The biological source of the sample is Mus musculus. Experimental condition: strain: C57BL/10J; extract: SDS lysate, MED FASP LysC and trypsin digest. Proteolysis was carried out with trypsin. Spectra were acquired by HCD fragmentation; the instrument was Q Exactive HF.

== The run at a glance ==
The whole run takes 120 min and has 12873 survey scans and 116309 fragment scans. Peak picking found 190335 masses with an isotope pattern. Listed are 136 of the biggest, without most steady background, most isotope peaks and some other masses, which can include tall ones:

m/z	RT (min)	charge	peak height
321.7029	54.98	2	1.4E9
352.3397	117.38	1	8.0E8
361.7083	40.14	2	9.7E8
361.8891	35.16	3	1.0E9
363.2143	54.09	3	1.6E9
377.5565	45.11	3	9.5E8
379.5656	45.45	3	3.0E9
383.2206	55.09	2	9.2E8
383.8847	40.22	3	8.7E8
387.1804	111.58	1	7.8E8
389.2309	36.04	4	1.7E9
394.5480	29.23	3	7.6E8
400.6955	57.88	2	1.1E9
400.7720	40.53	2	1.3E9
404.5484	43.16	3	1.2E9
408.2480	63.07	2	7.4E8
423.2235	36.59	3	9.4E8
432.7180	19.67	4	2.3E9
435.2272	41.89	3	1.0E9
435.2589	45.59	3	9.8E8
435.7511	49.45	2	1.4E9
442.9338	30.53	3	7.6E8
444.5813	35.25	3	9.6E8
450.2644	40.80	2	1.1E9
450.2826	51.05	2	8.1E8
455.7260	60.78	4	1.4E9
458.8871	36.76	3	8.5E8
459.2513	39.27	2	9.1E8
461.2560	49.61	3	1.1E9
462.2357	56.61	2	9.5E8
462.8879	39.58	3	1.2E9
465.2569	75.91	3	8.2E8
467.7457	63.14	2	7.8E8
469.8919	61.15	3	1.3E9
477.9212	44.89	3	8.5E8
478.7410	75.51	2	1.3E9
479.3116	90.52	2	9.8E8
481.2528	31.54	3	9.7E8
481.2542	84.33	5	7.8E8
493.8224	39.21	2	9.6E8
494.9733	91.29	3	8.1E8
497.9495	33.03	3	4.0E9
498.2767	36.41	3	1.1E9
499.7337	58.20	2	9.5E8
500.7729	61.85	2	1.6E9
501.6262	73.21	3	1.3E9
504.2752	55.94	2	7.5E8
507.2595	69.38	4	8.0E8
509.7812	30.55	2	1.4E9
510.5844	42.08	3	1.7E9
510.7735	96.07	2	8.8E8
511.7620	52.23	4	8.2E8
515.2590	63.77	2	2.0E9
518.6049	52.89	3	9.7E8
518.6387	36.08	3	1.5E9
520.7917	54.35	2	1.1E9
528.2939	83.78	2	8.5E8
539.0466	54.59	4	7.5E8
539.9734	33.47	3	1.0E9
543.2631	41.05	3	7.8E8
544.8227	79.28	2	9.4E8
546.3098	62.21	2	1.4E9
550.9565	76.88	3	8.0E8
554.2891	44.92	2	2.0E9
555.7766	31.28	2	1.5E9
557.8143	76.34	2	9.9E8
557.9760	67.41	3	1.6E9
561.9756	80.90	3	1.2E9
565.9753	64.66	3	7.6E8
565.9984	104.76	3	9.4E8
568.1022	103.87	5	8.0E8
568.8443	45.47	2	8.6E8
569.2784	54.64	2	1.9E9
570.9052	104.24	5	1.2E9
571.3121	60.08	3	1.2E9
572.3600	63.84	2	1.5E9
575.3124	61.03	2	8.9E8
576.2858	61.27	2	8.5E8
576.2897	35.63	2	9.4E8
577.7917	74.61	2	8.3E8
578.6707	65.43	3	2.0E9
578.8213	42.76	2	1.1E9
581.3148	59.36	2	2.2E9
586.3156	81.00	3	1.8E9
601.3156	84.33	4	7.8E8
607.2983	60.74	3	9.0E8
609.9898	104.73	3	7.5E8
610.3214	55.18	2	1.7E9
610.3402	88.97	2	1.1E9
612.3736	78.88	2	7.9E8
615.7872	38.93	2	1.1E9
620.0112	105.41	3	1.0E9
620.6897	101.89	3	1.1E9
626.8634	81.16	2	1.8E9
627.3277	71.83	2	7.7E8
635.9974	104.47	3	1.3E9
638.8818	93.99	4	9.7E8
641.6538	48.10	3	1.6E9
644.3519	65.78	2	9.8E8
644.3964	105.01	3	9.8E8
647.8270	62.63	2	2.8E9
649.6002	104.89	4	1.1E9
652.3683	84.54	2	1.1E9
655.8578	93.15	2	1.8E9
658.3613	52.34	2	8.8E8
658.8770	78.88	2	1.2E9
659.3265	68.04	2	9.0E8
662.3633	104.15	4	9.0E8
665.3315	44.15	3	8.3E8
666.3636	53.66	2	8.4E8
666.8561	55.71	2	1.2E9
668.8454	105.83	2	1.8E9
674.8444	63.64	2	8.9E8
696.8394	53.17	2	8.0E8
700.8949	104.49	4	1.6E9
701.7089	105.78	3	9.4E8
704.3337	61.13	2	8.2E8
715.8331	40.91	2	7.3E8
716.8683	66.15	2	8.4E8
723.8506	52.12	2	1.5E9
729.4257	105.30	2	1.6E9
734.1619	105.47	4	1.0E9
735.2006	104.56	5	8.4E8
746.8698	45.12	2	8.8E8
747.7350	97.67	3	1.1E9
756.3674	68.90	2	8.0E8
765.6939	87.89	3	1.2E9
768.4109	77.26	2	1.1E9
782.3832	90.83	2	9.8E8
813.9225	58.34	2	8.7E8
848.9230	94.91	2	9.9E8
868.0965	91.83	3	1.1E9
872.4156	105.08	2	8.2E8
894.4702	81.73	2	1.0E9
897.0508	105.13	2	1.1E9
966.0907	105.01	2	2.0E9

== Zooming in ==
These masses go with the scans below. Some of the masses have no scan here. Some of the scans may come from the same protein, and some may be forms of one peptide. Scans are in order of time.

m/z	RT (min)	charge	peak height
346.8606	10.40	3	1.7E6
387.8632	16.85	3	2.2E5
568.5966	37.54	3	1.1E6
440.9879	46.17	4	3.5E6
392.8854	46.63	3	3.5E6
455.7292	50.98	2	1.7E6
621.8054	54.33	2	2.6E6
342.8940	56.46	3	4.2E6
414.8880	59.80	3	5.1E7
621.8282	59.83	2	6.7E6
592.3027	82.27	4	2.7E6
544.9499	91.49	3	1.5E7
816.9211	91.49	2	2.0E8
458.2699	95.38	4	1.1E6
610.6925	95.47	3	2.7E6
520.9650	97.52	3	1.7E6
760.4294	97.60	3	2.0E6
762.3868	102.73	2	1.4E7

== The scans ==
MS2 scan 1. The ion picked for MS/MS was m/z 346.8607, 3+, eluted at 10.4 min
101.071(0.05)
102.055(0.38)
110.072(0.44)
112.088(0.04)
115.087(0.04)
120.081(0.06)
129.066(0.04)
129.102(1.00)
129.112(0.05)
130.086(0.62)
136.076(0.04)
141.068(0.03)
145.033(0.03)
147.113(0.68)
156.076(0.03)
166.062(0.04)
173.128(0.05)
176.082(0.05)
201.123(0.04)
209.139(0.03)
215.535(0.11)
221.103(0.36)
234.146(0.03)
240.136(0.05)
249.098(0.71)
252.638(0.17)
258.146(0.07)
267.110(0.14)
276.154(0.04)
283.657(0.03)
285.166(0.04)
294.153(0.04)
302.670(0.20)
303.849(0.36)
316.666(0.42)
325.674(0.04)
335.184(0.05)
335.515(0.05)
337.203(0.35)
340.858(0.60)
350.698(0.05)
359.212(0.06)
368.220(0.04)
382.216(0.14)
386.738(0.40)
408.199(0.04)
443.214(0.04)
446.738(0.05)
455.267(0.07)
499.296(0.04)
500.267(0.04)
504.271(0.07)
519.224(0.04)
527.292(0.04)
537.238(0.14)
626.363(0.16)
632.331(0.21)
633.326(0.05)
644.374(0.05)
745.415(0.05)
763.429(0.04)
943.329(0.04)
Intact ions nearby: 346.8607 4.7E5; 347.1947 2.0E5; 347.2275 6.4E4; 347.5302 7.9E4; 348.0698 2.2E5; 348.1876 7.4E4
Putative peptide: EHVRQLEK
Certainty: firm
Runners-up: none close
Protein: 26S proteasome non-ATPase regulatory subunit 3 (Psmd3, P14685)
Fragment ions:
101.071(0.05) imm Q
102.055(0.38) a1
110.072(0.44) imm H
112.088(0.04) imm R-NH3
115.087(0.04) none
120.081(0.06) none
129.066(0.04) none
129.102(1.00) y1-H2O
129.112(0.05) imm R
130.086(0.62) y1-NH3
136.076(0.04) none
141.068(0.03) none
145.033(0.03) none
147.113(0.68) y1
156.076(0.03) none
166.062(0.04) none
173.128(0.05) none
176.082(0.05) none
201.123(0.04) none
209.139(0.03) none
215.535(0.11) none
221.103(0.36) none
234.146(0.03) none
240.136(0.05) none
249.098(0.71) b2-H2O
252.638(0.17) b4-H2O^2+
258.146(0.07) y2-H2O
267.110(0.14) b2
276.154(0.04) y2
283.657(0.03) none
285.166(0.04) int(RQ)
294.153(0.04) none
302.670(0.20) none
303.849(0.36) y7^3+
316.666(0.42) b5-H2O^2+
325.674(0.04) b5^2+
335.184(0.05) none
335.515(0.05) none
337.203(0.35) y5^2+
340.858(0.60) precursor-H2O^3+
350.698(0.05) none
359.212(0.06) none
368.220(0.04) none
382.216(0.14) b6^2+
386.738(0.40) y6^2+
408.199(0.04) none
443.214(0.04) none
446.738(0.05) b7^2+
455.267(0.07) y7^2+
499.296(0.04) y4-H2O
500.267(0.04) y4-NH3
504.271(0.07) b4-H2O
519.224(0.04) none
527.292(0.04) int(RQLE)
537.238(0.14) none
626.363(0.16) none
632.331(0.21) b5-H2O
633.326(0.05) none
644.374(0.05) none
745.415(0.05) b6-H2O
763.429(0.04) b6
943.329(0.04) none

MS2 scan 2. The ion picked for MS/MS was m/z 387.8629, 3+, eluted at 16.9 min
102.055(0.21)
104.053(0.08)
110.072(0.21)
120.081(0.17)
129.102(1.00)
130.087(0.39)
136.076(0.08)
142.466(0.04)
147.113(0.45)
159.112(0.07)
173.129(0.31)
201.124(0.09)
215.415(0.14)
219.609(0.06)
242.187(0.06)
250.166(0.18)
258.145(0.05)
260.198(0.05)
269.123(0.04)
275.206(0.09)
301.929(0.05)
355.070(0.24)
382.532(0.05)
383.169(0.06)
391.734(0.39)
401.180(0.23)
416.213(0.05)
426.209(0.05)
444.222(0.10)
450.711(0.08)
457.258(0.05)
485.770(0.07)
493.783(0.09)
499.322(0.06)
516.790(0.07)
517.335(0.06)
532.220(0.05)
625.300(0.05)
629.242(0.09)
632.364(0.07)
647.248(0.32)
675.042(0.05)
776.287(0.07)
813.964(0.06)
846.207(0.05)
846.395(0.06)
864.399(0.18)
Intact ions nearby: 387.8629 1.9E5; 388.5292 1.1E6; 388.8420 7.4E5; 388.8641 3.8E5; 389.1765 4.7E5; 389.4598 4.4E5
Putative peptide: no reliable match

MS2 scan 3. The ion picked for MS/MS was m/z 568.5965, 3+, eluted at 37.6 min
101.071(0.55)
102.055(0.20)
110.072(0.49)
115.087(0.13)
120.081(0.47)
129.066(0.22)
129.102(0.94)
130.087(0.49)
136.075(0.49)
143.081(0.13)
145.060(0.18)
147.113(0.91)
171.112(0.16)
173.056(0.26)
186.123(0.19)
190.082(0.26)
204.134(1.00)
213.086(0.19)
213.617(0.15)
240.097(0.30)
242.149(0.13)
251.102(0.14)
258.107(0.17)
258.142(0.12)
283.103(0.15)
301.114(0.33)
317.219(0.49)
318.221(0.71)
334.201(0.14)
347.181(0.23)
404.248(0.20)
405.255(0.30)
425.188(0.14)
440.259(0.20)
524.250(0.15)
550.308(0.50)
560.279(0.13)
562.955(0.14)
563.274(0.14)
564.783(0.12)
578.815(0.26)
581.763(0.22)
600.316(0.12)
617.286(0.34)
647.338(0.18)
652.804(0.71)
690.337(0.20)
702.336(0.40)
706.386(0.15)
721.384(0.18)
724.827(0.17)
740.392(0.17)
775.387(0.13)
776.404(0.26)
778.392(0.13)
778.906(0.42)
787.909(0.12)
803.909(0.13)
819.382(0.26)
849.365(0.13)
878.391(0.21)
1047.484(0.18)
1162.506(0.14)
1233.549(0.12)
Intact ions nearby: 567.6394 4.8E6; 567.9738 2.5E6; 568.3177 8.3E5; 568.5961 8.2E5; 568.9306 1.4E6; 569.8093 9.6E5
Putative peptide: DGQVAADDLEEEREK
Certainty: firm
Runners-up: none close
Protein: Microtubule-associated protein 9 (Map9, Q3TRR0)
Fragment ions:
101.071(0.55) imm Q
102.055(0.20) imm E
110.072(0.49) none
115.087(0.13) none
120.081(0.47) none
129.066(0.22) none
129.102(0.94) y1-H2O
130.087(0.49) y1-NH3
136.075(0.49) none
143.081(0.13) none
145.060(0.18) a2
147.113(0.91) y1
171.112(0.16) none
173.056(0.26) b2
186.123(0.19) none
190.082(0.26) none
204.134(1.00) none
213.086(0.19) none
213.617(0.15) none
240.097(0.30) none
242.149(0.13) int(VAA)
251.102(0.14) none
258.107(0.17) int(AAD)
258.142(0.12) y2-H2O
283.103(0.15) b3-H2O
301.114(0.33) b3
317.219(0.49) none
318.221(0.71) none
334.201(0.14) none
347.181(0.23) none
404.248(0.20) none
405.255(0.30) none
425.188(0.14) none
440.259(0.20) none
524.250(0.15) y8^2+
550.308(0.50) none
560.279(0.13) none
562.955(0.14) none
563.274(0.14) none
564.783(0.12) none
578.815(0.26) none
581.763(0.22) y9^2+
600.316(0.12) none
617.286(0.34) y10^2+
647.338(0.18) none
652.804(0.71) y11^2+
690.337(0.20) y5
702.336(0.40) y12^2+
706.386(0.15) none
721.384(0.18) none
724.827(0.17) none
740.392(0.17) none
775.387(0.13) none
776.404(0.26) none
778.392(0.13) none
778.906(0.42) none
787.909(0.12) none
803.909(0.13) none
819.382(0.26) y6
849.365(0.13) none
878.391(0.21) none
1047.484(0.18) y8
1162.506(0.14) y9
1233.549(0.12) y10

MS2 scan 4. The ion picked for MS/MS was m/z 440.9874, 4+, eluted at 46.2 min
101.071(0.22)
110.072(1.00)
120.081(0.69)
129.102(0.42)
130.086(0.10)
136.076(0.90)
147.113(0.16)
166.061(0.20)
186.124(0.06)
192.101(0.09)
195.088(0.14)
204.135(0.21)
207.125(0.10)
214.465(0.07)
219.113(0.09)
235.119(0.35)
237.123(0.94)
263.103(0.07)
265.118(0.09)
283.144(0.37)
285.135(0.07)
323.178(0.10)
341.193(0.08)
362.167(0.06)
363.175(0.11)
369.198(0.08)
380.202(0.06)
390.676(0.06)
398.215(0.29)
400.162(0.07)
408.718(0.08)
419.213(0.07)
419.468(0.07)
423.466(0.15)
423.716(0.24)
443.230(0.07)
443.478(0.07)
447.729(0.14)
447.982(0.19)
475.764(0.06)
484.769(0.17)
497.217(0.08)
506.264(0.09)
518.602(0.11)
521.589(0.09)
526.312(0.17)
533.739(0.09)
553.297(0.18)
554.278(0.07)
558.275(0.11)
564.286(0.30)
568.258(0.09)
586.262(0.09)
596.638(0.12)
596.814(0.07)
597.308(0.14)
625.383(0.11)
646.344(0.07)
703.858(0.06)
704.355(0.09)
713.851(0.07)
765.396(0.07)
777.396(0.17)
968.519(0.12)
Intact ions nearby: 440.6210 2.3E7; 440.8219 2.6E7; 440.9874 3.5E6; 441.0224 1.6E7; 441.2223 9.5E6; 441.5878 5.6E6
Putative peptide: KGMNTLVGYDLVPEPK
Certainty: good
Runners-up: none close
Protein: Cytochrome c oxidase subunit 5A, mitochondrial (Cox5a, P12787)
Fragment ions:
101.071(0.22) none
110.072(1.00) none
120.081(0.69) none
129.102(0.42) y1-H2O
130.086(0.10) y1-NH3
136.076(0.90) imm Y
147.113(0.16) y1
166.061(0.20) none
186.124(0.06) b2
192.101(0.09) none
195.088(0.14) none
204.135(0.21) none
207.125(0.10) none
214.465(0.07) none
219.113(0.09) none
235.119(0.35) none
237.123(0.94) none
263.103(0.07) none
265.118(0.09) none
283.144(0.37) none
285.135(0.07) none
323.178(0.10) b6^2+
341.193(0.08) none
362.167(0.06) none
363.175(0.11) none
369.198(0.08) none
380.202(0.06) none
390.676(0.06) none
398.215(0.29) none
400.162(0.07) none
408.718(0.08) none
419.213(0.07) none
419.468(0.07) none
423.466(0.15) none
423.716(0.24) none
443.230(0.07) none
443.478(0.07) none
447.729(0.14) none
447.982(0.19) none
475.764(0.06) none
484.769(0.17) none
497.217(0.08) none
506.264(0.09) none
518.602(0.11) none
521.589(0.09) none
526.312(0.17) none
533.739(0.09) none
553.297(0.18) none
554.278(0.07) none
558.275(0.11) none
564.286(0.30) none
568.258(0.09) none
586.262(0.09) none
596.638(0.12) none
596.814(0.07) b11^2+
597.308(0.14) none
625.383(0.11) none
646.344(0.07) b12^2+
703.858(0.06) none
704.355(0.09) none
713.851(0.07) none
765.396(0.07) none
777.396(0.17) none
968.519(0.12) none
Probably mixed in: TYFPHFDVSHGSAQVKGHGK [z=5] - y2 = 204.135 | b2 = 265.118 | y3 = 341.193 | y4 = 398.215 | y5 = 526.312 | y6 = 625.383

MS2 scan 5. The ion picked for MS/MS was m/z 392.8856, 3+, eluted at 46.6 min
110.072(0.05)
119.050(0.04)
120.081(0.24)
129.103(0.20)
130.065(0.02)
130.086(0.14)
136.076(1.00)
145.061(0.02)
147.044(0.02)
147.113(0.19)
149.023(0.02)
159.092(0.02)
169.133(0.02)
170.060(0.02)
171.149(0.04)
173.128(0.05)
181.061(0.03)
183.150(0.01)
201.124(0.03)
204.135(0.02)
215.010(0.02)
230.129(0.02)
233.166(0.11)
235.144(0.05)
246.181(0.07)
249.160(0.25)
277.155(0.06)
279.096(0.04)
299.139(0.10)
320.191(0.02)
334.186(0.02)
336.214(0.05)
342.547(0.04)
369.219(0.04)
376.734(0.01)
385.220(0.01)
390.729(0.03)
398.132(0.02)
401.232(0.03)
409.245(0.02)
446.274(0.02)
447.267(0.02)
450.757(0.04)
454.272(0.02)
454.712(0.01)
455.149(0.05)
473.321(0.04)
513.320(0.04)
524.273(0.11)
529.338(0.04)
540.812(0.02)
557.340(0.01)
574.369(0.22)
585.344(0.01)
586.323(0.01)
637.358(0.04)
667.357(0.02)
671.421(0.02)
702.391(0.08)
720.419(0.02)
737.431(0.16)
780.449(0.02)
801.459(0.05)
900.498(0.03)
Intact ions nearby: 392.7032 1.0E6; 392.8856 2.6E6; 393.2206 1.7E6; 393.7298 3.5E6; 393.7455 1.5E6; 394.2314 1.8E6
Putative peptide: YLYYTGRIK
Certainty: firm
Runners-up: none close
Protein: 26S proteasome non-ATPase regulatory subunit 3 (Psmd3, P14685)
Fragment ions:
110.072(0.05) none
119.050(0.04) none
120.081(0.24) none
129.103(0.20) y1-H2O
130.065(0.02) none
130.086(0.14) y1-NH3
136.076(1.00) imm Y
145.061(0.02) none
147.044(0.02) none
147.113(0.19) y1
149.023(0.02) none
159.092(0.02) none
169.133(0.02) none
170.060(0.02) none
171.149(0.04) none
173.128(0.05) none
181.061(0.03) none
183.150(0.01) none
201.124(0.03) none
204.135(0.02) none
215.010(0.02) none
230.129(0.02) none
233.166(0.11) none
235.144(0.05) none
246.181(0.07) none
249.160(0.25) a2
277.155(0.06) b2
279.096(0.04) none
299.139(0.10) none
320.191(0.02) none
334.186(0.02) none
336.214(0.05) none
342.547(0.04) none
369.219(0.04) y6^2+
376.734(0.01) none
385.220(0.01) none
390.729(0.03) none
398.132(0.02) none
401.232(0.03) none
409.245(0.02) none
446.274(0.02) none
447.267(0.02) none
450.757(0.04) y7^2+
454.272(0.02) none
454.712(0.01) none
455.149(0.05) none
473.321(0.04) y4
513.320(0.04) none
524.273(0.11) none
529.338(0.04) none
540.812(0.02) none
557.340(0.01) y5-NH3
574.369(0.22) y5
585.344(0.01) none
586.323(0.01) none
637.358(0.04) none
667.357(0.02) none
671.421(0.02) none
702.391(0.08) none
720.419(0.02) none
737.431(0.16) y6
780.449(0.02) none
801.459(0.05) none
900.498(0.03) y7

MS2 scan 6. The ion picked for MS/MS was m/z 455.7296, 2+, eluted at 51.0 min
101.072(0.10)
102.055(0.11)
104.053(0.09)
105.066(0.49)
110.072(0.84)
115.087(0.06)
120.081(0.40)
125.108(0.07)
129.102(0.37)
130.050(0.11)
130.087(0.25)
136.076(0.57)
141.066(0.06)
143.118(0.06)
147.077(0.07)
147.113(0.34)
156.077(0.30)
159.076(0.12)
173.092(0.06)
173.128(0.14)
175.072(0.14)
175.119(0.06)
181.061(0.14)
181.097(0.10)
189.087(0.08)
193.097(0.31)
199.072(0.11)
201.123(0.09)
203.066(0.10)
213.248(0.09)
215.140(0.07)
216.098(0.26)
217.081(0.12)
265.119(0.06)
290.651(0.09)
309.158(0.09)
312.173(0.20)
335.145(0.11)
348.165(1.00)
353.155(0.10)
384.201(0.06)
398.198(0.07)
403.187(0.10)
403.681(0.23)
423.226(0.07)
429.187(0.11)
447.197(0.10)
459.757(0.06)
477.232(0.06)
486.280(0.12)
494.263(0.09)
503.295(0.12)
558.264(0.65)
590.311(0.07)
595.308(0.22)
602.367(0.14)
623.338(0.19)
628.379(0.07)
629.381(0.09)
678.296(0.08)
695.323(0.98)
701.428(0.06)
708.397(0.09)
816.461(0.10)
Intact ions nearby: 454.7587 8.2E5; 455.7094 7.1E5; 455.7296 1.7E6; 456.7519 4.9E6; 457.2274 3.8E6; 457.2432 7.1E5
Putative peptide: DSLTAFEK
Certainty: good
Runners-up: none close
Protein: Microtubule-associated protein 9 (Map9, Q3TRR0)
Fragment ions:
101.072(0.10) none
102.055(0.11) imm E
104.053(0.09) none
105.066(0.49) none
110.072(0.84) none
115.087(0.06) none
120.081(0.40) imm F
125.108(0.07) none
129.102(0.37) y1-H2O
130.050(0.11) none
130.087(0.25) y1-NH3
136.076(0.57) none
141.066(0.06) none
143.118(0.06) none
147.077(0.07) none
147.113(0.34) y1
156.077(0.30) none
159.076(0.12) none
173.092(0.06) none
173.128(0.14) none
175.072(0.14) a2
175.119(0.06) none
181.061(0.14) none
181.097(0.10) none
189.087(0.08) none
193.097(0.31) none
199.072(0.11) none
201.123(0.09) none
203.066(0.10) b2
213.248(0.09) none
215.140(0.07) none
216.098(0.26) none
217.081(0.12) none
265.119(0.06) none
290.651(0.09) none
309.158(0.09) none
312.173(0.20) none
335.145(0.11) none
348.165(1.00) none
353.155(0.10) none
384.201(0.06) none
398.198(0.07) none
403.187(0.10) none
403.681(0.23) none
423.226(0.07) y3
429.187(0.11) none
447.197(0.10) none
459.757(0.06) none
477.232(0.06) y4-NH3
486.280(0.12) none
494.263(0.09) y4
503.295(0.12) none
558.264(0.65) none
590.311(0.07) none
595.308(0.22) y5
602.367(0.14) none
623.338(0.19) none
628.379(0.07) none
629.381(0.09) none
678.296(0.08) none
695.323(0.98) none
701.428(0.06) none
708.397(0.09) y6
816.461(0.10) none

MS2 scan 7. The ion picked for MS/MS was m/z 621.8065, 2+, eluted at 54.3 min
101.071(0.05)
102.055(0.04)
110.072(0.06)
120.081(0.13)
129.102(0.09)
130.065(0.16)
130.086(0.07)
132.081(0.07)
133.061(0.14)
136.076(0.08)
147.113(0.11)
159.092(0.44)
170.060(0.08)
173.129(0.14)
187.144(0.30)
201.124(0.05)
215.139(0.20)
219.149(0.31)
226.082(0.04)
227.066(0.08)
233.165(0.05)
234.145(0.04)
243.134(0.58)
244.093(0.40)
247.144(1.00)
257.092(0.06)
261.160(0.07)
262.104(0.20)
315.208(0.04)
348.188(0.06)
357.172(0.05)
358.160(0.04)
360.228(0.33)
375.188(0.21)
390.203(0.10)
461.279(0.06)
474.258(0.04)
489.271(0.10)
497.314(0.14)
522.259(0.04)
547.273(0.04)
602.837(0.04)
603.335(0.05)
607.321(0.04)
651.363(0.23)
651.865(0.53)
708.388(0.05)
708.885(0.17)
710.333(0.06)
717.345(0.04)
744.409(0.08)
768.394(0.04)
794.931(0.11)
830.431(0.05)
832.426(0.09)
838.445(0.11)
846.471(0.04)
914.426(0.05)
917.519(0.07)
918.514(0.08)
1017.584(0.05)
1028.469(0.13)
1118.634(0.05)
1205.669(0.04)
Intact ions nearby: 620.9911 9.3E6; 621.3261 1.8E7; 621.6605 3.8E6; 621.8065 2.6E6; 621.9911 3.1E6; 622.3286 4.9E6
Putative peptide: TLNGFYAEAEK
Certainty: good
Runners-up: none close
Protein: Golgin subfamily A member 7B (GOLGA7B, Q9D428)
Fragment ions:
101.071(0.05) none
102.055(0.04) imm E
110.072(0.06) none
120.081(0.13) imm F
129.102(0.09) y1-H2O
130.065(0.16) none
130.086(0.07) y1-NH3
132.081(0.07) none
133.061(0.14) none
136.076(0.08) imm Y
147.113(0.11) y1
159.092(0.44) none
170.060(0.08) none
173.129(0.14) none
187.144(0.30) a2
201.124(0.05) none
215.139(0.20) b2
219.149(0.31) none
226.082(0.04) none
227.066(0.08) none
233.165(0.05) none
234.145(0.04) none
243.134(0.58) none
244.093(0.40) none
247.144(1.00) none
257.092(0.06) none
261.160(0.07) none
262.104(0.20) none
315.208(0.04) none
348.188(0.06) none
357.172(0.05) none
358.160(0.04) none
360.228(0.33) none
375.188(0.21) none
390.203(0.10) none
461.279(0.06) none
474.258(0.04) none
489.271(0.10) none
497.314(0.14) none
522.259(0.04) none
547.273(0.04) y5
602.837(0.04) none
603.335(0.05) none
607.321(0.04) none
651.363(0.23) none
651.865(0.53) none
708.388(0.05) none
708.885(0.17) none
710.333(0.06) y6
717.345(0.04) none
744.409(0.08) none
768.394(0.04) none
794.931(0.11) none
830.431(0.05) none
832.426(0.09) none
838.445(0.11) none
846.471(0.04) none
914.426(0.05) y8
917.519(0.07) none
918.514(0.08) none
1017.584(0.05) none
1028.469(0.13) y9
1118.634(0.05) none
1205.669(0.04) none

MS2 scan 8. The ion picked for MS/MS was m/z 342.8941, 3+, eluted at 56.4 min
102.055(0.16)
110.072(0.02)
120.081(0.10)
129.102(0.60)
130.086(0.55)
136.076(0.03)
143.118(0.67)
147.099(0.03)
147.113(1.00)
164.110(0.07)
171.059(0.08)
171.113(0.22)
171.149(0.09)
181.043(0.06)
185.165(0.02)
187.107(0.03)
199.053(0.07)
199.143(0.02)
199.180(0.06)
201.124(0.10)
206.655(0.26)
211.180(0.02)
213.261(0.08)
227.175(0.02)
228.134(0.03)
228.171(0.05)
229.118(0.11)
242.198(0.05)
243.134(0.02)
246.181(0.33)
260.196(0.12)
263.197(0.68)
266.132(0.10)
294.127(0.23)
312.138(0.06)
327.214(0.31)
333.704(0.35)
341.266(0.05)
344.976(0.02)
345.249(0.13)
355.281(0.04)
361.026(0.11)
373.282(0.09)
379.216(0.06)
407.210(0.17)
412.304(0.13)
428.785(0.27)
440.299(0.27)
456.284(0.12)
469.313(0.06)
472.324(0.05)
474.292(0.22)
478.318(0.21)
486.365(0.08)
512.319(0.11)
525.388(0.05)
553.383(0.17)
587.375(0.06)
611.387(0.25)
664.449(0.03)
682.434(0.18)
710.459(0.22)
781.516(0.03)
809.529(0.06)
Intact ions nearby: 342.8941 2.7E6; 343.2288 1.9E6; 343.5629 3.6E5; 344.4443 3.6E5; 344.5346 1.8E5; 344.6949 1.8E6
Putative peptide: AVRILEVVK
Certainty: firm
Runners-up: none close
Protein: Cytochrome c oxidase subunit 5A, mitochondrial (Cox5a, P12787)
Fragment ions:
102.055(0.16) imm E
110.072(0.02) none
120.081(0.10) none
129.102(0.60) y1-H2O
130.086(0.55) y1-NH3
136.076(0.03) none
143.118(0.67) a2
147.099(0.03) none
147.113(1.00) y1
164.110(0.07) b3^2+
171.059(0.08) none
171.113(0.22) b2
171.149(0.09) int(VV-CO)
181.043(0.06) none
185.165(0.02) none
187.107(0.03) none
199.053(0.07) none
199.143(0.02) int(VV)
199.180(0.06) int(IL-CO)
201.124(0.10) int(EV-CO)
206.655(0.26) none
211.180(0.02) none
213.261(0.08) none
227.175(0.02) int(IL)
228.134(0.03) none
228.171(0.05) y2-H2O
229.118(0.11) int(EV)
242.198(0.05) none
243.134(0.02) int(LE)
246.181(0.33) y2
260.196(0.12) none
263.197(0.68) none
266.132(0.10) none
294.127(0.23) none
312.138(0.06) none
327.214(0.31) b3
333.704(0.35) none
341.266(0.05) none
344.976(0.02) none
345.249(0.13) y3
355.281(0.04) none
361.026(0.11) none
373.282(0.09) none
379.216(0.06) none
407.210(0.17) none
412.304(0.13) a4
428.785(0.27) y7^2+
440.299(0.27) b4
456.284(0.12) y4-H2O
469.313(0.06) y8-H2O^2+
472.324(0.05) none
474.292(0.22) y4
478.318(0.21) y8^2+
486.365(0.08) none
512.319(0.11) int(RILE)
525.388(0.05) a5
553.383(0.17) b5
587.375(0.06) y5
611.387(0.25) none
664.449(0.03) none
682.434(0.18) none
710.459(0.22) none
781.516(0.03) none
809.529(0.06) none

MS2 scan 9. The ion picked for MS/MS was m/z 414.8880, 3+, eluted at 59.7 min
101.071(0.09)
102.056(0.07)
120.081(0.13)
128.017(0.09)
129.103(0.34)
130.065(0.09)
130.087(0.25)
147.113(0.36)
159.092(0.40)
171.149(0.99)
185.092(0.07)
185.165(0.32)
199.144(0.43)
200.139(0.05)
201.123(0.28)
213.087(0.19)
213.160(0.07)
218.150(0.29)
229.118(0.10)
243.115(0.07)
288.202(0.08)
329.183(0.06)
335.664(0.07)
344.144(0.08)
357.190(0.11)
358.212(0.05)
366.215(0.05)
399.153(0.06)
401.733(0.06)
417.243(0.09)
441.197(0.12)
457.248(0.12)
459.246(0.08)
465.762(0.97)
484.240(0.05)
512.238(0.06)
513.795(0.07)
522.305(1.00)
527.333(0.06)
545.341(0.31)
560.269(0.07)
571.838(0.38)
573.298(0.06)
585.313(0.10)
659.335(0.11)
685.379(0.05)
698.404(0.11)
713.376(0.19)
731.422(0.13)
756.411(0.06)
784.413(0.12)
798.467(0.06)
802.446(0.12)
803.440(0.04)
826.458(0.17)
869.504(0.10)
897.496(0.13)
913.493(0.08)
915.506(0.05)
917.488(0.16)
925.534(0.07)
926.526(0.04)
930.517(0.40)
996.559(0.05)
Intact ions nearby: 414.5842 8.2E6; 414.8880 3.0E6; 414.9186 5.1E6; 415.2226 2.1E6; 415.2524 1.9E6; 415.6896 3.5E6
Putative peptide: PDIDAWELRK
Certainty: firm
Runners-up: none close
Protein: Cytochrome c oxidase subunit 5A, mitochondrial (Cox5a, P12787)
Fragment ions:
101.071(0.09) none
102.056(0.07) imm E
120.081(0.13) none
128.017(0.09) none
129.103(0.34) y1-H2O
130.065(0.09) none
130.087(0.25) y1-NH3
147.113(0.36) y1
159.092(0.40) imm W
171.149(0.99) none
185.092(0.07) a2
185.165(0.32) none
199.144(0.43) none
200.139(0.05) y3-NH3^2+
201.123(0.28) none
213.087(0.19) b2
213.160(0.07) none
218.150(0.29) none
229.118(0.10) none
243.115(0.07) none
288.202(0.08) none
329.183(0.06) none
335.664(0.07) none
344.144(0.08) int(DID)
357.190(0.11) none
358.212(0.05) none
366.215(0.05) y5^2+
399.153(0.06) none
401.733(0.06) y6^2+
417.243(0.09) none
441.197(0.12) b4
457.248(0.12) none
459.246(0.08) y7^2+
465.762(0.97) none
484.240(0.05) a5
512.238(0.06) b5
513.795(0.07) none
522.305(1.00) none
527.333(0.06) y4-H2O
545.341(0.31) y4
560.269(0.07) none
571.838(0.38) none
573.298(0.06) y9^2+
585.313(0.10) int(WELR)
659.335(0.11) none
685.379(0.05) none
698.404(0.11) none
713.376(0.19) none
731.422(0.13) y5
756.411(0.06) none
784.413(0.12) none
798.467(0.06) none
802.446(0.12) y6
803.440(0.04) none
826.458(0.17) none
869.504(0.10) none
897.496(0.13) none
913.493(0.08) none
915.506(0.05) none
917.488(0.16) y7
925.534(0.07) none
926.526(0.04) none
930.517(0.40) none
996.559(0.05) none

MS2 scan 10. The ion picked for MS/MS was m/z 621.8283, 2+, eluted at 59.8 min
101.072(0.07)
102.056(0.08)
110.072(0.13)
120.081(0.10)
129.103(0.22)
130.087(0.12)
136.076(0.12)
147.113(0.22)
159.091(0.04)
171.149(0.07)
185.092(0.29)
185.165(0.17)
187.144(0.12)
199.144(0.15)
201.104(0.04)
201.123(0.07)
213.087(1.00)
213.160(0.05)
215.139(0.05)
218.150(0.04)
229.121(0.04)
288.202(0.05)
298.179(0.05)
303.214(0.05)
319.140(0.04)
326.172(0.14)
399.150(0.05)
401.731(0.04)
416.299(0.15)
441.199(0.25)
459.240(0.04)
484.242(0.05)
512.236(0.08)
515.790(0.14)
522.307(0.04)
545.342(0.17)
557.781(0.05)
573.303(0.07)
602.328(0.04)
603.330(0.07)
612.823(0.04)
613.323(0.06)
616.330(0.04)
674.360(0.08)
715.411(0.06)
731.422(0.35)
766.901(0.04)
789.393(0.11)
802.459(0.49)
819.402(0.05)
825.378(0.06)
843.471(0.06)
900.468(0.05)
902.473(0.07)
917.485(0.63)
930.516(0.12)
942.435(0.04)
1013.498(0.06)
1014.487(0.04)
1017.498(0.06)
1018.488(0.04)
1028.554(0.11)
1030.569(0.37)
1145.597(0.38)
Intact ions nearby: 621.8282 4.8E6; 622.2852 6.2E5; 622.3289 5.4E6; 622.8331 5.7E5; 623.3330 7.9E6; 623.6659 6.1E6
The same neutral mass as scan 9, in a different charge state and at about the same time. Shared peaks include that scan's b5, y1, y4, y5, y6, y6^2+, y7 and y9^2+.
Putative peptide: PDIDAWELRK
Certainty: firm
Runners-up: none close
Protein: Cytochrome c oxidase subunit 5A, mitochondrial (Cox5a, P12787)
Fragment ions:
101.072(0.07) none
102.056(0.08) imm E
110.072(0.13) none
120.081(0.10) none
129.103(0.22) y1-H2O
130.087(0.12) y1-NH3
136.076(0.12) none
147.113(0.22) y1
159.091(0.04) imm W
171.149(0.07) none
185.092(0.29) a2
185.165(0.17) none
187.144(0.12) none
199.144(0.15) none
201.104(0.04) none
201.123(0.07) none
213.087(1.00) b2
213.160(0.05) none
215.139(0.05) none
218.150(0.04) none
229.121(0.04) none
288.202(0.05) none
298.179(0.05) a3
303.214(0.05) y2
319.140(0.04) none
326.172(0.14) b3
399.150(0.05) none
401.731(0.04) y6^2+
416.299(0.15) y3
441.199(0.25) b4
459.240(0.04) none
484.242(0.05) a5
512.236(0.08) b5
515.790(0.14) y8^2+
522.307(0.04) none
545.342(0.17) y4
557.781(0.05) none
573.303(0.07) y9^2+
602.328(0.04) none
603.330(0.07) none
612.823(0.04) precursor-H2O^2+
613.323(0.06) none
616.330(0.04) none
674.360(0.08) none
715.411(0.06) none
731.422(0.35) y5
766.901(0.04) none
789.393(0.11) none
802.459(0.49) y6
819.402(0.05) none
825.378(0.06) none
843.471(0.06) none
900.468(0.05) none
902.473(0.07) none
917.485(0.63) y7
930.516(0.12) none
942.435(0.04) none
1013.498(0.06) none
1014.487(0.04) none
1017.498(0.06) none
1018.488(0.04) none
1028.554(0.11) none
1030.569(0.37) y8
1145.597(0.38) y9

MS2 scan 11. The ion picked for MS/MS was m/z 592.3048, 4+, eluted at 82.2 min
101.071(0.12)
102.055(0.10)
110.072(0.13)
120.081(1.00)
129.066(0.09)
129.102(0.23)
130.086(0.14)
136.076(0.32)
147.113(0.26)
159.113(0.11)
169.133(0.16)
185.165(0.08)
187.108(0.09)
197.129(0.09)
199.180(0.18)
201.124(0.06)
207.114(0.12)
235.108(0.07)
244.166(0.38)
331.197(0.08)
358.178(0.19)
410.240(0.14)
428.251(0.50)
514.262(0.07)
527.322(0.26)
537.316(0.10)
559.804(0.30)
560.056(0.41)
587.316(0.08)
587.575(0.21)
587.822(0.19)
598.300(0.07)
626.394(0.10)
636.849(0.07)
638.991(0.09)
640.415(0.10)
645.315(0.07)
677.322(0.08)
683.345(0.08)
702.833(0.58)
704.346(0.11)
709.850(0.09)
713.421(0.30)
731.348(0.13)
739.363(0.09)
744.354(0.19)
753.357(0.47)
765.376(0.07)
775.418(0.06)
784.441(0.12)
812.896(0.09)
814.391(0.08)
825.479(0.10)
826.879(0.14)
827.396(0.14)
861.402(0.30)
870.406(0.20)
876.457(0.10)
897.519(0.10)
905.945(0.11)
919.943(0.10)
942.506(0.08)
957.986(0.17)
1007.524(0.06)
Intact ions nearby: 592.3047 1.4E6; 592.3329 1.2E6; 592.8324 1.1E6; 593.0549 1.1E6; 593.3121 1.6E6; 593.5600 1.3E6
Putative peptide: no confident match

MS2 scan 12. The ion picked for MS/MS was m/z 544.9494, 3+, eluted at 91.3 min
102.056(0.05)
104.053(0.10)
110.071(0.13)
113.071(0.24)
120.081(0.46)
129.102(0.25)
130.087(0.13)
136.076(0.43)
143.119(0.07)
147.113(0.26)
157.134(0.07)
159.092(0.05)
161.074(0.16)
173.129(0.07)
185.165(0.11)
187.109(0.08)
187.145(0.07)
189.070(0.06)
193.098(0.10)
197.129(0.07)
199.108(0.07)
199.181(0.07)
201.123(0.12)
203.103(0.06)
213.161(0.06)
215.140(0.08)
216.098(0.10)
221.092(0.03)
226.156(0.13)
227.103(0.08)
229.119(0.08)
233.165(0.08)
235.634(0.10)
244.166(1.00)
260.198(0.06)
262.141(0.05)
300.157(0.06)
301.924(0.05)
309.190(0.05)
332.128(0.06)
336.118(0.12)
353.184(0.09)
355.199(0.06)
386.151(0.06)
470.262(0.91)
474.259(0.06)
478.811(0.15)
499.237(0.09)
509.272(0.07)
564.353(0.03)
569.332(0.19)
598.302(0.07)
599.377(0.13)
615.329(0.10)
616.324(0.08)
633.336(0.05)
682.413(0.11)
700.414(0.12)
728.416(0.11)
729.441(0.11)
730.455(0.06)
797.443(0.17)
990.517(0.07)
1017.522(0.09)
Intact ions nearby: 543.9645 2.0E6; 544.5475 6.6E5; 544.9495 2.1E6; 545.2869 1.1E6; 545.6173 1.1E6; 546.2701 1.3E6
Putative peptide: GMNTLVGYDLVPEPK
Certainty: firm
Runners-up: none close
Protein: Cytochrome c oxidase subunit 5A, mitochondrial (Cox5a, P12787)
Fragment ions:
102.056(0.05) imm E
104.053(0.10) imm M
110.071(0.13) none
113.071(0.24) none
120.081(0.46) none
129.102(0.25) y1-H2O
130.087(0.13) y1-NH3
136.076(0.43) imm Y
143.119(0.07) none
147.113(0.26) y1
157.134(0.07) none
159.092(0.05) none
161.074(0.16) a2
173.129(0.07) none
185.165(0.11) int(LV-CO)
187.109(0.08) y3^2+
187.145(0.07) int(TL-CO)
189.070(0.06) b2
193.098(0.10) int(GY-CO)
197.129(0.07) int(VP)
199.108(0.07) int(PE-CO)
199.181(0.07) none
201.123(0.12) int(DL-CO)
203.103(0.06) none
213.161(0.06) int(LV)
215.140(0.08) int(TL)
216.098(0.10) int(NT)
221.092(0.03) int(GY)
226.156(0.13) y2-H2O
227.103(0.08) int(PE)
229.119(0.08) int(DL)
233.165(0.08) none
235.634(0.10) y4^2+
244.166(1.00) y2
260.198(0.06) none
262.141(0.05) none
300.157(0.06) none
301.924(0.05) none
309.190(0.05) none
332.128(0.06) none
336.118(0.12) int(GYD)
353.184(0.09) none
355.199(0.06) y3-H2O
386.151(0.06) b4-H2O
470.262(0.91) y4
474.259(0.06) none
478.811(0.15) none
499.237(0.09) b5-H2O
509.272(0.07) y9^2+
564.353(0.03) none
569.332(0.19) y5
598.302(0.07) b6-H2O
599.377(0.13) none
615.329(0.10) none
616.324(0.08) none
633.336(0.05) none
682.413(0.11) y6
700.414(0.12) none
728.416(0.11) none
729.441(0.11) none
730.455(0.06) none
797.443(0.17) y7
990.517(0.07) none
1017.522(0.09) y9

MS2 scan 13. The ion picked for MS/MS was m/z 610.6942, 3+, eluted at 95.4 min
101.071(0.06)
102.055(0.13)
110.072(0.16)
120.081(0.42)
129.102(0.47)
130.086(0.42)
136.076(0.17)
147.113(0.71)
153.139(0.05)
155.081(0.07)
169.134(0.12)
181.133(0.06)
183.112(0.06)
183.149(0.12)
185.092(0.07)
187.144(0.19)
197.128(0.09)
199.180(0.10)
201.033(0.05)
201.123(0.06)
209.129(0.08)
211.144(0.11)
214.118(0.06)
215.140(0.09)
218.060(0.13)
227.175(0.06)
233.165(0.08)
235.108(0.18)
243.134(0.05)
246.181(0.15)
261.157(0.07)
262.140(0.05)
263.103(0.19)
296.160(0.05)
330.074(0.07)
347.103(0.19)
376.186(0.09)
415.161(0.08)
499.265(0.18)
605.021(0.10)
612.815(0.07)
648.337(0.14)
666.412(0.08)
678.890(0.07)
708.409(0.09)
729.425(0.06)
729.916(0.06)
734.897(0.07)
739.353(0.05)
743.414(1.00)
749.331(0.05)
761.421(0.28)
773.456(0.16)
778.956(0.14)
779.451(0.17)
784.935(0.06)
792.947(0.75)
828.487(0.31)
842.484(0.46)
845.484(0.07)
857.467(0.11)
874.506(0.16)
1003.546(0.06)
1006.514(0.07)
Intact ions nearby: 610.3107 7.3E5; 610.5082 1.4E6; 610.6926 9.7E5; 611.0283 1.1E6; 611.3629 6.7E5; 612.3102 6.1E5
Putative peptide: RLNDFASAVRILEVVK
Certainty: good
Runners-up: none close
Protein: Cytochrome c oxidase subunit 5A, mitochondrial (Cox5a, P12787)
Fragment ions:
101.071(0.06) none
102.055(0.13) imm E
110.072(0.16) none
120.081(0.42) imm F
129.102(0.47) y1-H2O
130.086(0.42) y1-NH3
136.076(0.17) none
147.113(0.71) y1
153.139(0.05) none
155.081(0.07) none
169.134(0.12) none
181.133(0.06) none
183.112(0.06) none
183.149(0.12) none
185.092(0.07) none
187.144(0.19) none
197.128(0.09) none
199.180(0.10) int(IL-CO)
201.033(0.05) none
201.123(0.06) none
209.129(0.08) none
211.144(0.11) none
214.118(0.06) none
215.140(0.09) int(LE-CO)
218.060(0.13) none
227.175(0.06) int(IL)
233.165(0.08) none
235.108(0.18) int(DF-CO)
243.134(0.05) int(LE)
246.181(0.15) y2
261.157(0.07) none
262.140(0.05) none
263.103(0.19) int(DF)
296.160(0.05) none
330.074(0.07) none
347.103(0.19) none
376.186(0.09) none
415.161(0.08) none
499.265(0.18) b4
605.021(0.10) precursor-NH3^3+
612.815(0.07) none
648.337(0.14) none
666.412(0.08) y12^2+
678.890(0.07) b12^2+
708.409(0.09) none
729.425(0.06) none
729.916(0.06) none
734.897(0.07) b13-NH3^2+
739.353(0.05) none
743.414(1.00) b13^2+
749.331(0.05) none
761.421(0.28) none
773.456(0.16) none
778.956(0.14) none
779.451(0.17) none
784.935(0.06) none
792.947(0.75) b14^2+
828.487(0.31) y15-H2O^2+
842.484(0.46) b15^2+
845.484(0.07) none
857.467(0.11) none
874.506(0.16) none
1003.546(0.06) none
1006.514(0.07) none

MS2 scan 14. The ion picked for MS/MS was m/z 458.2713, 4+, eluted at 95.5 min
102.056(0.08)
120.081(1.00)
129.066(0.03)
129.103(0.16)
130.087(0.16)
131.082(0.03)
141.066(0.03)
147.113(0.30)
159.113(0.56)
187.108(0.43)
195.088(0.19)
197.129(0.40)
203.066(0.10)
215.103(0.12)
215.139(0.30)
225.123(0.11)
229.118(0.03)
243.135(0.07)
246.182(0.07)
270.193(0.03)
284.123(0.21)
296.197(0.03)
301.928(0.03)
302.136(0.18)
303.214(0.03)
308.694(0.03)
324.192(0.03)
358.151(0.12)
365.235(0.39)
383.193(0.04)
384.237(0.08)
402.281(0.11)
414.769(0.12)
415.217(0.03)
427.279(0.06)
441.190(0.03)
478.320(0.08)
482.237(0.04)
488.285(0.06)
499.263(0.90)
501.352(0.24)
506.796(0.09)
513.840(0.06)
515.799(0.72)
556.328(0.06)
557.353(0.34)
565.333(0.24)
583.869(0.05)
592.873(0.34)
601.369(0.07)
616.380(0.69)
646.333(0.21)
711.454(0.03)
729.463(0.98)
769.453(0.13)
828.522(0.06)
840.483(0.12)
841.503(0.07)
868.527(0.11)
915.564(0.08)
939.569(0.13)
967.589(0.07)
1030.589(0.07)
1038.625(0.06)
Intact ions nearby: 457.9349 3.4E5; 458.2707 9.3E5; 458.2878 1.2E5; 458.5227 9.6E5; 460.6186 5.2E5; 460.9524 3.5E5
The same neutral mass as scan 13, in a different charge state and at about the same time. Recurring here: that scan's b4, y1 and y2.
Putative peptide: RLNDFASAVRILEVVK
Certainty: firm
Runners-up: none close
Protein: Cytochrome c oxidase subunit 5A, mitochondrial (Cox5a, P12787)
Fragment ions:
102.056(0.08) imm E
120.081(1.00) imm F
129.066(0.03) none
129.103(0.16) y1-H2O
130.087(0.16) y1-NH3
131.082(0.03) none
141.066(0.03) none
147.113(0.30) y1
159.113(0.56) none
187.108(0.43) none
195.088(0.19) none
197.129(0.40) none
203.066(0.10) none
215.103(0.12) none
215.139(0.30) none
225.123(0.11) none
229.118(0.03) none
243.135(0.07) none
246.182(0.07) y2
270.193(0.03) b2
284.123(0.21) none
296.197(0.03) none
301.928(0.03) none
302.136(0.18) none
303.214(0.03) none
308.694(0.03) none
324.192(0.03) none
358.151(0.12) none
365.235(0.39) none
383.193(0.04) none
384.237(0.08) b3
402.281(0.11) none
414.769(0.12) none
415.217(0.03) none
427.279(0.06) none
441.190(0.03) none
478.320(0.08) y8^2+
482.237(0.04) b4-NH3
488.285(0.06) none
499.263(0.90) b4
501.352(0.24) none
506.796(0.09) none
513.840(0.06) y9^2+
515.799(0.72) none
556.328(0.06) none
557.353(0.34) y10^2+
565.333(0.24) none
583.869(0.05) y11-H2O^2+
592.873(0.34) y11^2+
601.369(0.07) none
616.380(0.69) none
646.333(0.21) b5
711.454(0.03) none
729.463(0.98) none
769.453(0.13) none
828.522(0.06) none
840.483(0.12) none
841.503(0.07) none
868.527(0.11) none
915.564(0.08) none
939.569(0.13) none
967.589(0.07) none
1030.589(0.07) none
1038.625(0.06) none

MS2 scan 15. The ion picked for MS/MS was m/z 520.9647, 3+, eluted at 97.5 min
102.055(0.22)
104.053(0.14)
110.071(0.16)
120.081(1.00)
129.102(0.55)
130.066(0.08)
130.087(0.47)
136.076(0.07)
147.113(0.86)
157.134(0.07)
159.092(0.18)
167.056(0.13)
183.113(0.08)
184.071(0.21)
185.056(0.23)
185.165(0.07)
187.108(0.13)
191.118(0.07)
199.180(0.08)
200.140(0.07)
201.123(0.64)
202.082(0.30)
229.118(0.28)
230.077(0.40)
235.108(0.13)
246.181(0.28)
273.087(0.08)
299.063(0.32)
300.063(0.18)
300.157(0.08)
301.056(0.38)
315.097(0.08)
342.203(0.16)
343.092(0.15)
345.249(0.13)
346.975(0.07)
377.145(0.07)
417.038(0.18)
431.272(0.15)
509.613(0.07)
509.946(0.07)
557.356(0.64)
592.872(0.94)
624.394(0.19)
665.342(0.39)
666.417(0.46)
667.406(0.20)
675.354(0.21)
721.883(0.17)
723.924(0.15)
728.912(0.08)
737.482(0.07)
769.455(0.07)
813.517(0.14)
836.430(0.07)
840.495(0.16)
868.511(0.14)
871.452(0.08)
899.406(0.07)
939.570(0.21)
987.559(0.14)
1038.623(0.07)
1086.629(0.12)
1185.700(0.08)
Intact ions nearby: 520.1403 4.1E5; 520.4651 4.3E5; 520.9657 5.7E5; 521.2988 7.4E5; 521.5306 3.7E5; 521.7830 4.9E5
Against scan 14, this peptide measures about 269.18 Da lighter. Recurring here: that scan's y1, y2, y10^2+ and y11^2+. Shifted by that mass: scan 14's b4 to 230.077 (b2 here), b5 to 377.145 (b3 here).
Putative peptide: NDFASAVRILEVVK
Certainty: firm
Runners-up: none close
Protein: Cytochrome c oxidase subunit 5A, mitochondrial (Cox5a, P12787)
Fragment ions:
102.055(0.22) imm E
104.053(0.14) none
110.071(0.16) none
120.081(1.00) imm F
129.102(0.55) y1-H2O
130.066(0.08) none
130.087(0.47) y1-NH3
136.076(0.07) none
147.113(0.86) y1
157.134(0.07) none
159.092(0.18) none
167.056(0.13) none
183.113(0.08) none
184.071(0.21) none
185.056(0.23) none
185.165(0.07) none
187.108(0.13) none
191.118(0.07) none
199.180(0.08) none
200.140(0.07) none
201.123(0.64) int(EV-CO)
202.082(0.30) a2
229.118(0.28) int(EV)
230.077(0.40) b2
235.108(0.13) none
246.181(0.28) y2
273.087(0.08) none
299.063(0.32) none
300.063(0.18) none
300.157(0.08) none
301.056(0.38) none
315.097(0.08) none
342.203(0.16) int(LEV)
343.092(0.15) none
345.249(0.13) y3
346.975(0.07) none
377.145(0.07) b3
417.038(0.18) none
431.272(0.15) none
509.613(0.07) none
509.946(0.07) none
557.356(0.64) y10^2+
592.872(0.94) y11^2+
624.394(0.19) none
665.342(0.39) none
666.417(0.46) none
667.406(0.20) none
675.354(0.21) none
721.883(0.17) none
723.924(0.15) y13^2+
728.912(0.08) none
737.482(0.07) none
769.455(0.07) none
813.517(0.14) none
836.430(0.07) none
840.495(0.16) none
868.511(0.14) none
871.452(0.08) none
899.406(0.07) none
939.570(0.21) none
987.559(0.14) none
1038.623(0.07) none
1086.629(0.12) none
1185.700(0.08) none

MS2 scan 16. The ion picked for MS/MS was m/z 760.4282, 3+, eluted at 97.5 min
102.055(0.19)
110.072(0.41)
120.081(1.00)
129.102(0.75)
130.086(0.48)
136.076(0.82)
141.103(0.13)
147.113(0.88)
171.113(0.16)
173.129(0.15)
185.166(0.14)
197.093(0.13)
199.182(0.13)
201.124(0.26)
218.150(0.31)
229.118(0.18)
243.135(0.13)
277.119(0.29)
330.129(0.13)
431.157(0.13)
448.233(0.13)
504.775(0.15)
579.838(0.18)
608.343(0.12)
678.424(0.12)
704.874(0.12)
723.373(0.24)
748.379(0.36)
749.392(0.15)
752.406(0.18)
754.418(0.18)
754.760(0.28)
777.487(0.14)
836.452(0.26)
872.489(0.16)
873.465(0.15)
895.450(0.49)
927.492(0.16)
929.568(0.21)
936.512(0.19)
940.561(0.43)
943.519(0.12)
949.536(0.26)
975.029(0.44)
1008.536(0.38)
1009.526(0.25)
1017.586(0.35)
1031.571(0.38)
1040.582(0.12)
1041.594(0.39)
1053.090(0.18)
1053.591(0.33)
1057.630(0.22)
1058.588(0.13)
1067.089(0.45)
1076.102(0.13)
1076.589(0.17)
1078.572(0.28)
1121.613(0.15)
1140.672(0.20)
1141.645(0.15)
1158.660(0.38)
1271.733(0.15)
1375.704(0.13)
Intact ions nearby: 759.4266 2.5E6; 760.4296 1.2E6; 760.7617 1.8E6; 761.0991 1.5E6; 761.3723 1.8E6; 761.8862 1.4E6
Putative peptide: RSLMPYFLLTQAVRTGNLAK
Certainty: good
Runners-up: none close
Protein: 26S proteasome non-ATPase regulatory subunit 3 (Psmd3, P14685)
Fragment ions:
102.055(0.19) none
110.072(0.41) none
120.081(1.00) imm F
129.102(0.75) y1-H2O
130.086(0.48) y1-NH3
136.076(0.82) imm Y
141.103(0.13) none
147.113(0.88) y1
171.113(0.16) int(AV)
173.129(0.15) none
185.166(0.14) none
197.093(0.13) none
199.182(0.13) none
201.124(0.26) y2-NH3
218.150(0.31) y2
229.118(0.18) none
243.135(0.13) none
277.119(0.29) none
330.129(0.13) none
431.157(0.13) none
448.233(0.13) b7^2+
504.775(0.15) b8^2+
579.838(0.18) y11^2+
608.343(0.12) none
678.424(0.12) none
704.874(0.12) none
723.373(0.24) none
748.379(0.36) b6
749.392(0.15) none
752.406(0.18) b13-NH3^2+
754.418(0.18) precursor-H2O^3+
754.760(0.28) precursor-NH3^3+
777.487(0.14) none
836.452(0.26) none
872.489(0.16) none
873.465(0.15) none
895.450(0.49) b7
927.492(0.16) none
929.568(0.21) y9
936.512(0.19) none
940.561(0.43) none
943.519(0.12) none
949.536(0.26) none
975.029(0.44) b17^2+
1008.536(0.38) b8
1009.526(0.25) none
1017.586(0.35) none
1031.571(0.38) b18^2+
1040.582(0.12) y10-NH3
1041.594(0.39) none
1053.090(0.18) y19-H2O^2+
1053.591(0.33) y19-NH3^2+
1057.630(0.22) y10
1058.588(0.13) b19-NH3^2+
1067.089(0.45) b19^2+
1076.102(0.13) none
1076.589(0.17) none
1078.572(0.28) none
1121.613(0.15) b9
1140.672(0.20) none
1141.645(0.15) y11-NH3
1158.660(0.38) y11
1271.733(0.15) y12
1375.704(0.13) none

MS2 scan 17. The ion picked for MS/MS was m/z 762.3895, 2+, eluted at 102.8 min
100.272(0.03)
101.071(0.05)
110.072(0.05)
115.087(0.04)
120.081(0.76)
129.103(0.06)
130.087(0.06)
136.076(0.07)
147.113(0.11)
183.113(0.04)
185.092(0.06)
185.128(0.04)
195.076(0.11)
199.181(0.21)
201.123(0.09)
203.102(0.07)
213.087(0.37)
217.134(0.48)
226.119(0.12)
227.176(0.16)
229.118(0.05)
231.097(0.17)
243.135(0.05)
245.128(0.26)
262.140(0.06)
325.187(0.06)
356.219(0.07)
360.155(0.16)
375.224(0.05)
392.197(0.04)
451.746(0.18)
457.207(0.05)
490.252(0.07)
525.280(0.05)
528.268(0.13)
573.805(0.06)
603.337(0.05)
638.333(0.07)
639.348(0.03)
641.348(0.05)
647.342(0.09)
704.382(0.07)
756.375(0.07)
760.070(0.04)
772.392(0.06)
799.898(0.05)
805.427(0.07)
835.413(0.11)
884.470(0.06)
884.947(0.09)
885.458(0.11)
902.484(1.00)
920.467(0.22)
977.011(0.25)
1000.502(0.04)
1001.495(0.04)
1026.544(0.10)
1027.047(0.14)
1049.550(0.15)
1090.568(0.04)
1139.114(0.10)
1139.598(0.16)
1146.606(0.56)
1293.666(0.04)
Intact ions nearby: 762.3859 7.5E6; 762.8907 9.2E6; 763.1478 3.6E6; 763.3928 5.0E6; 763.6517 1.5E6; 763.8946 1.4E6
Putative peptide: ETFPFPTTLDIDK
Certainty: firm
Runners-up: none close
Protein: Small membrane A-kinase anchor protein (Q9CPS8)
Fragment ions:
100.272(0.03) none
101.071(0.05) none
110.072(0.05) none
115.087(0.04) none
120.081(0.76) imm F
129.103(0.06) y1-H2O
130.087(0.06) y1-NH3
136.076(0.07) none
147.113(0.11) y1
183.113(0.04) none
185.092(0.06) none
185.128(0.04) none
195.076(0.11) none
199.181(0.21) none
201.123(0.09) int(LD-CO)
203.102(0.07) a2
213.087(0.37) b2-H2O
217.134(0.48) int(FP-CO)
226.119(0.12) none
227.176(0.16) none
229.118(0.05) int(LD)
231.097(0.17) b2
243.135(0.05) none
245.128(0.26) int(FP)
262.140(0.06) y2
325.187(0.06) none
356.219(0.07) none
360.155(0.16) b3-H2O
375.224(0.05) y3
392.197(0.04) int(FPF)
451.746(0.18) y8^2+
457.207(0.05) b4-H2O
490.252(0.07) y4
525.280(0.05) y9^2+
528.268(0.13) int(PTTLD)
573.805(0.06) y10^2+
603.337(0.05) y5
638.333(0.07) y11-H2O^2+
639.348(0.03) none
641.348(0.05) int(PTTLDI)
647.342(0.09) y11^2+
704.382(0.07) y6
756.375(0.07) none
760.070(0.04) none
772.392(0.06) none
799.898(0.05) none
805.427(0.07) y7
835.413(0.11) none
884.470(0.06) y8-H2O
884.947(0.09) none
885.458(0.11) y8-NH3
902.484(1.00) y8
920.467(0.22) none
977.011(0.25) none
1000.502(0.04) none
1001.495(0.04) none
1026.544(0.10) none
1027.047(0.14) none
1049.550(0.15) y9
1090.568(0.04) none
1139.114(0.10) none
1139.598(0.16) none
1146.606(0.56) y10
1293.666(0.04) y11

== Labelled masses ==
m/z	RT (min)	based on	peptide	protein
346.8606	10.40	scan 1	EHVRQLEK	Psmd3
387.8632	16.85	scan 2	unlabelled	-
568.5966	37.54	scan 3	DGQVAADDLEEEREK	Map9
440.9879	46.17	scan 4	KGMNTLVGYDLVPEPK	Cox5a
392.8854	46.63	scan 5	YLYYTGRIK	Psmd3
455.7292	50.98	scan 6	DSLTAFEK	Map9
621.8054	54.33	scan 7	TLNGFYAEAEK	GOLGA7B
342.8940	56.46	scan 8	AVRILEVVK	Cox5a
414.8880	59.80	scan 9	PDIDAWELRK	Cox5a
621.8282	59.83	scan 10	PDIDAWELRK	Cox5a
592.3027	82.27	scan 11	unlabelled	-
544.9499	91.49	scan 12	GMNTLVGYDLVPEPK	Cox5a
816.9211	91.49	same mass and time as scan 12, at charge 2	GMNTLVGYDLVPEPK	Cox5a
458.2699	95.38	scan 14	RLNDFASAVRILEVVK	Cox5a
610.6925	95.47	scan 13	RLNDFASAVRILEVVK	Cox5a
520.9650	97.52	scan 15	NDFASAVRILEVVK	Cox5a
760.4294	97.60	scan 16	RSLMPYFLLTQAVRTGNLAK	Psmd3
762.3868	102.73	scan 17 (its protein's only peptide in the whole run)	ETFPFPTTLDIDK	Small membrane A-kinase anchor protein (Q9CPS8) (rests on one peptide)

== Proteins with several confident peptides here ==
- Scans 1, 5 and 16: 3 peptides of 26S proteasome non-ATPase regulatory subunit 3 (Psmd3, P14685). These scans cover residues 73-80, 284-292 and 351-370 of its 530 residues.
- Scans 3 and 6: 2 peptides of Microtubule-associated protein 9 (Map9, Q3TRR0). These scans cover residues 304-318 and 554-561 of its 646 residues.
- Scans 4, 8, 9, 10, 12, 13, 14 and 15: 6 peptides of Cytochrome c oxidase subunit 5A, mitochondrial (Cox5a, P12787). These scans cover residues 59-83 and 94-109 of its 146 residues.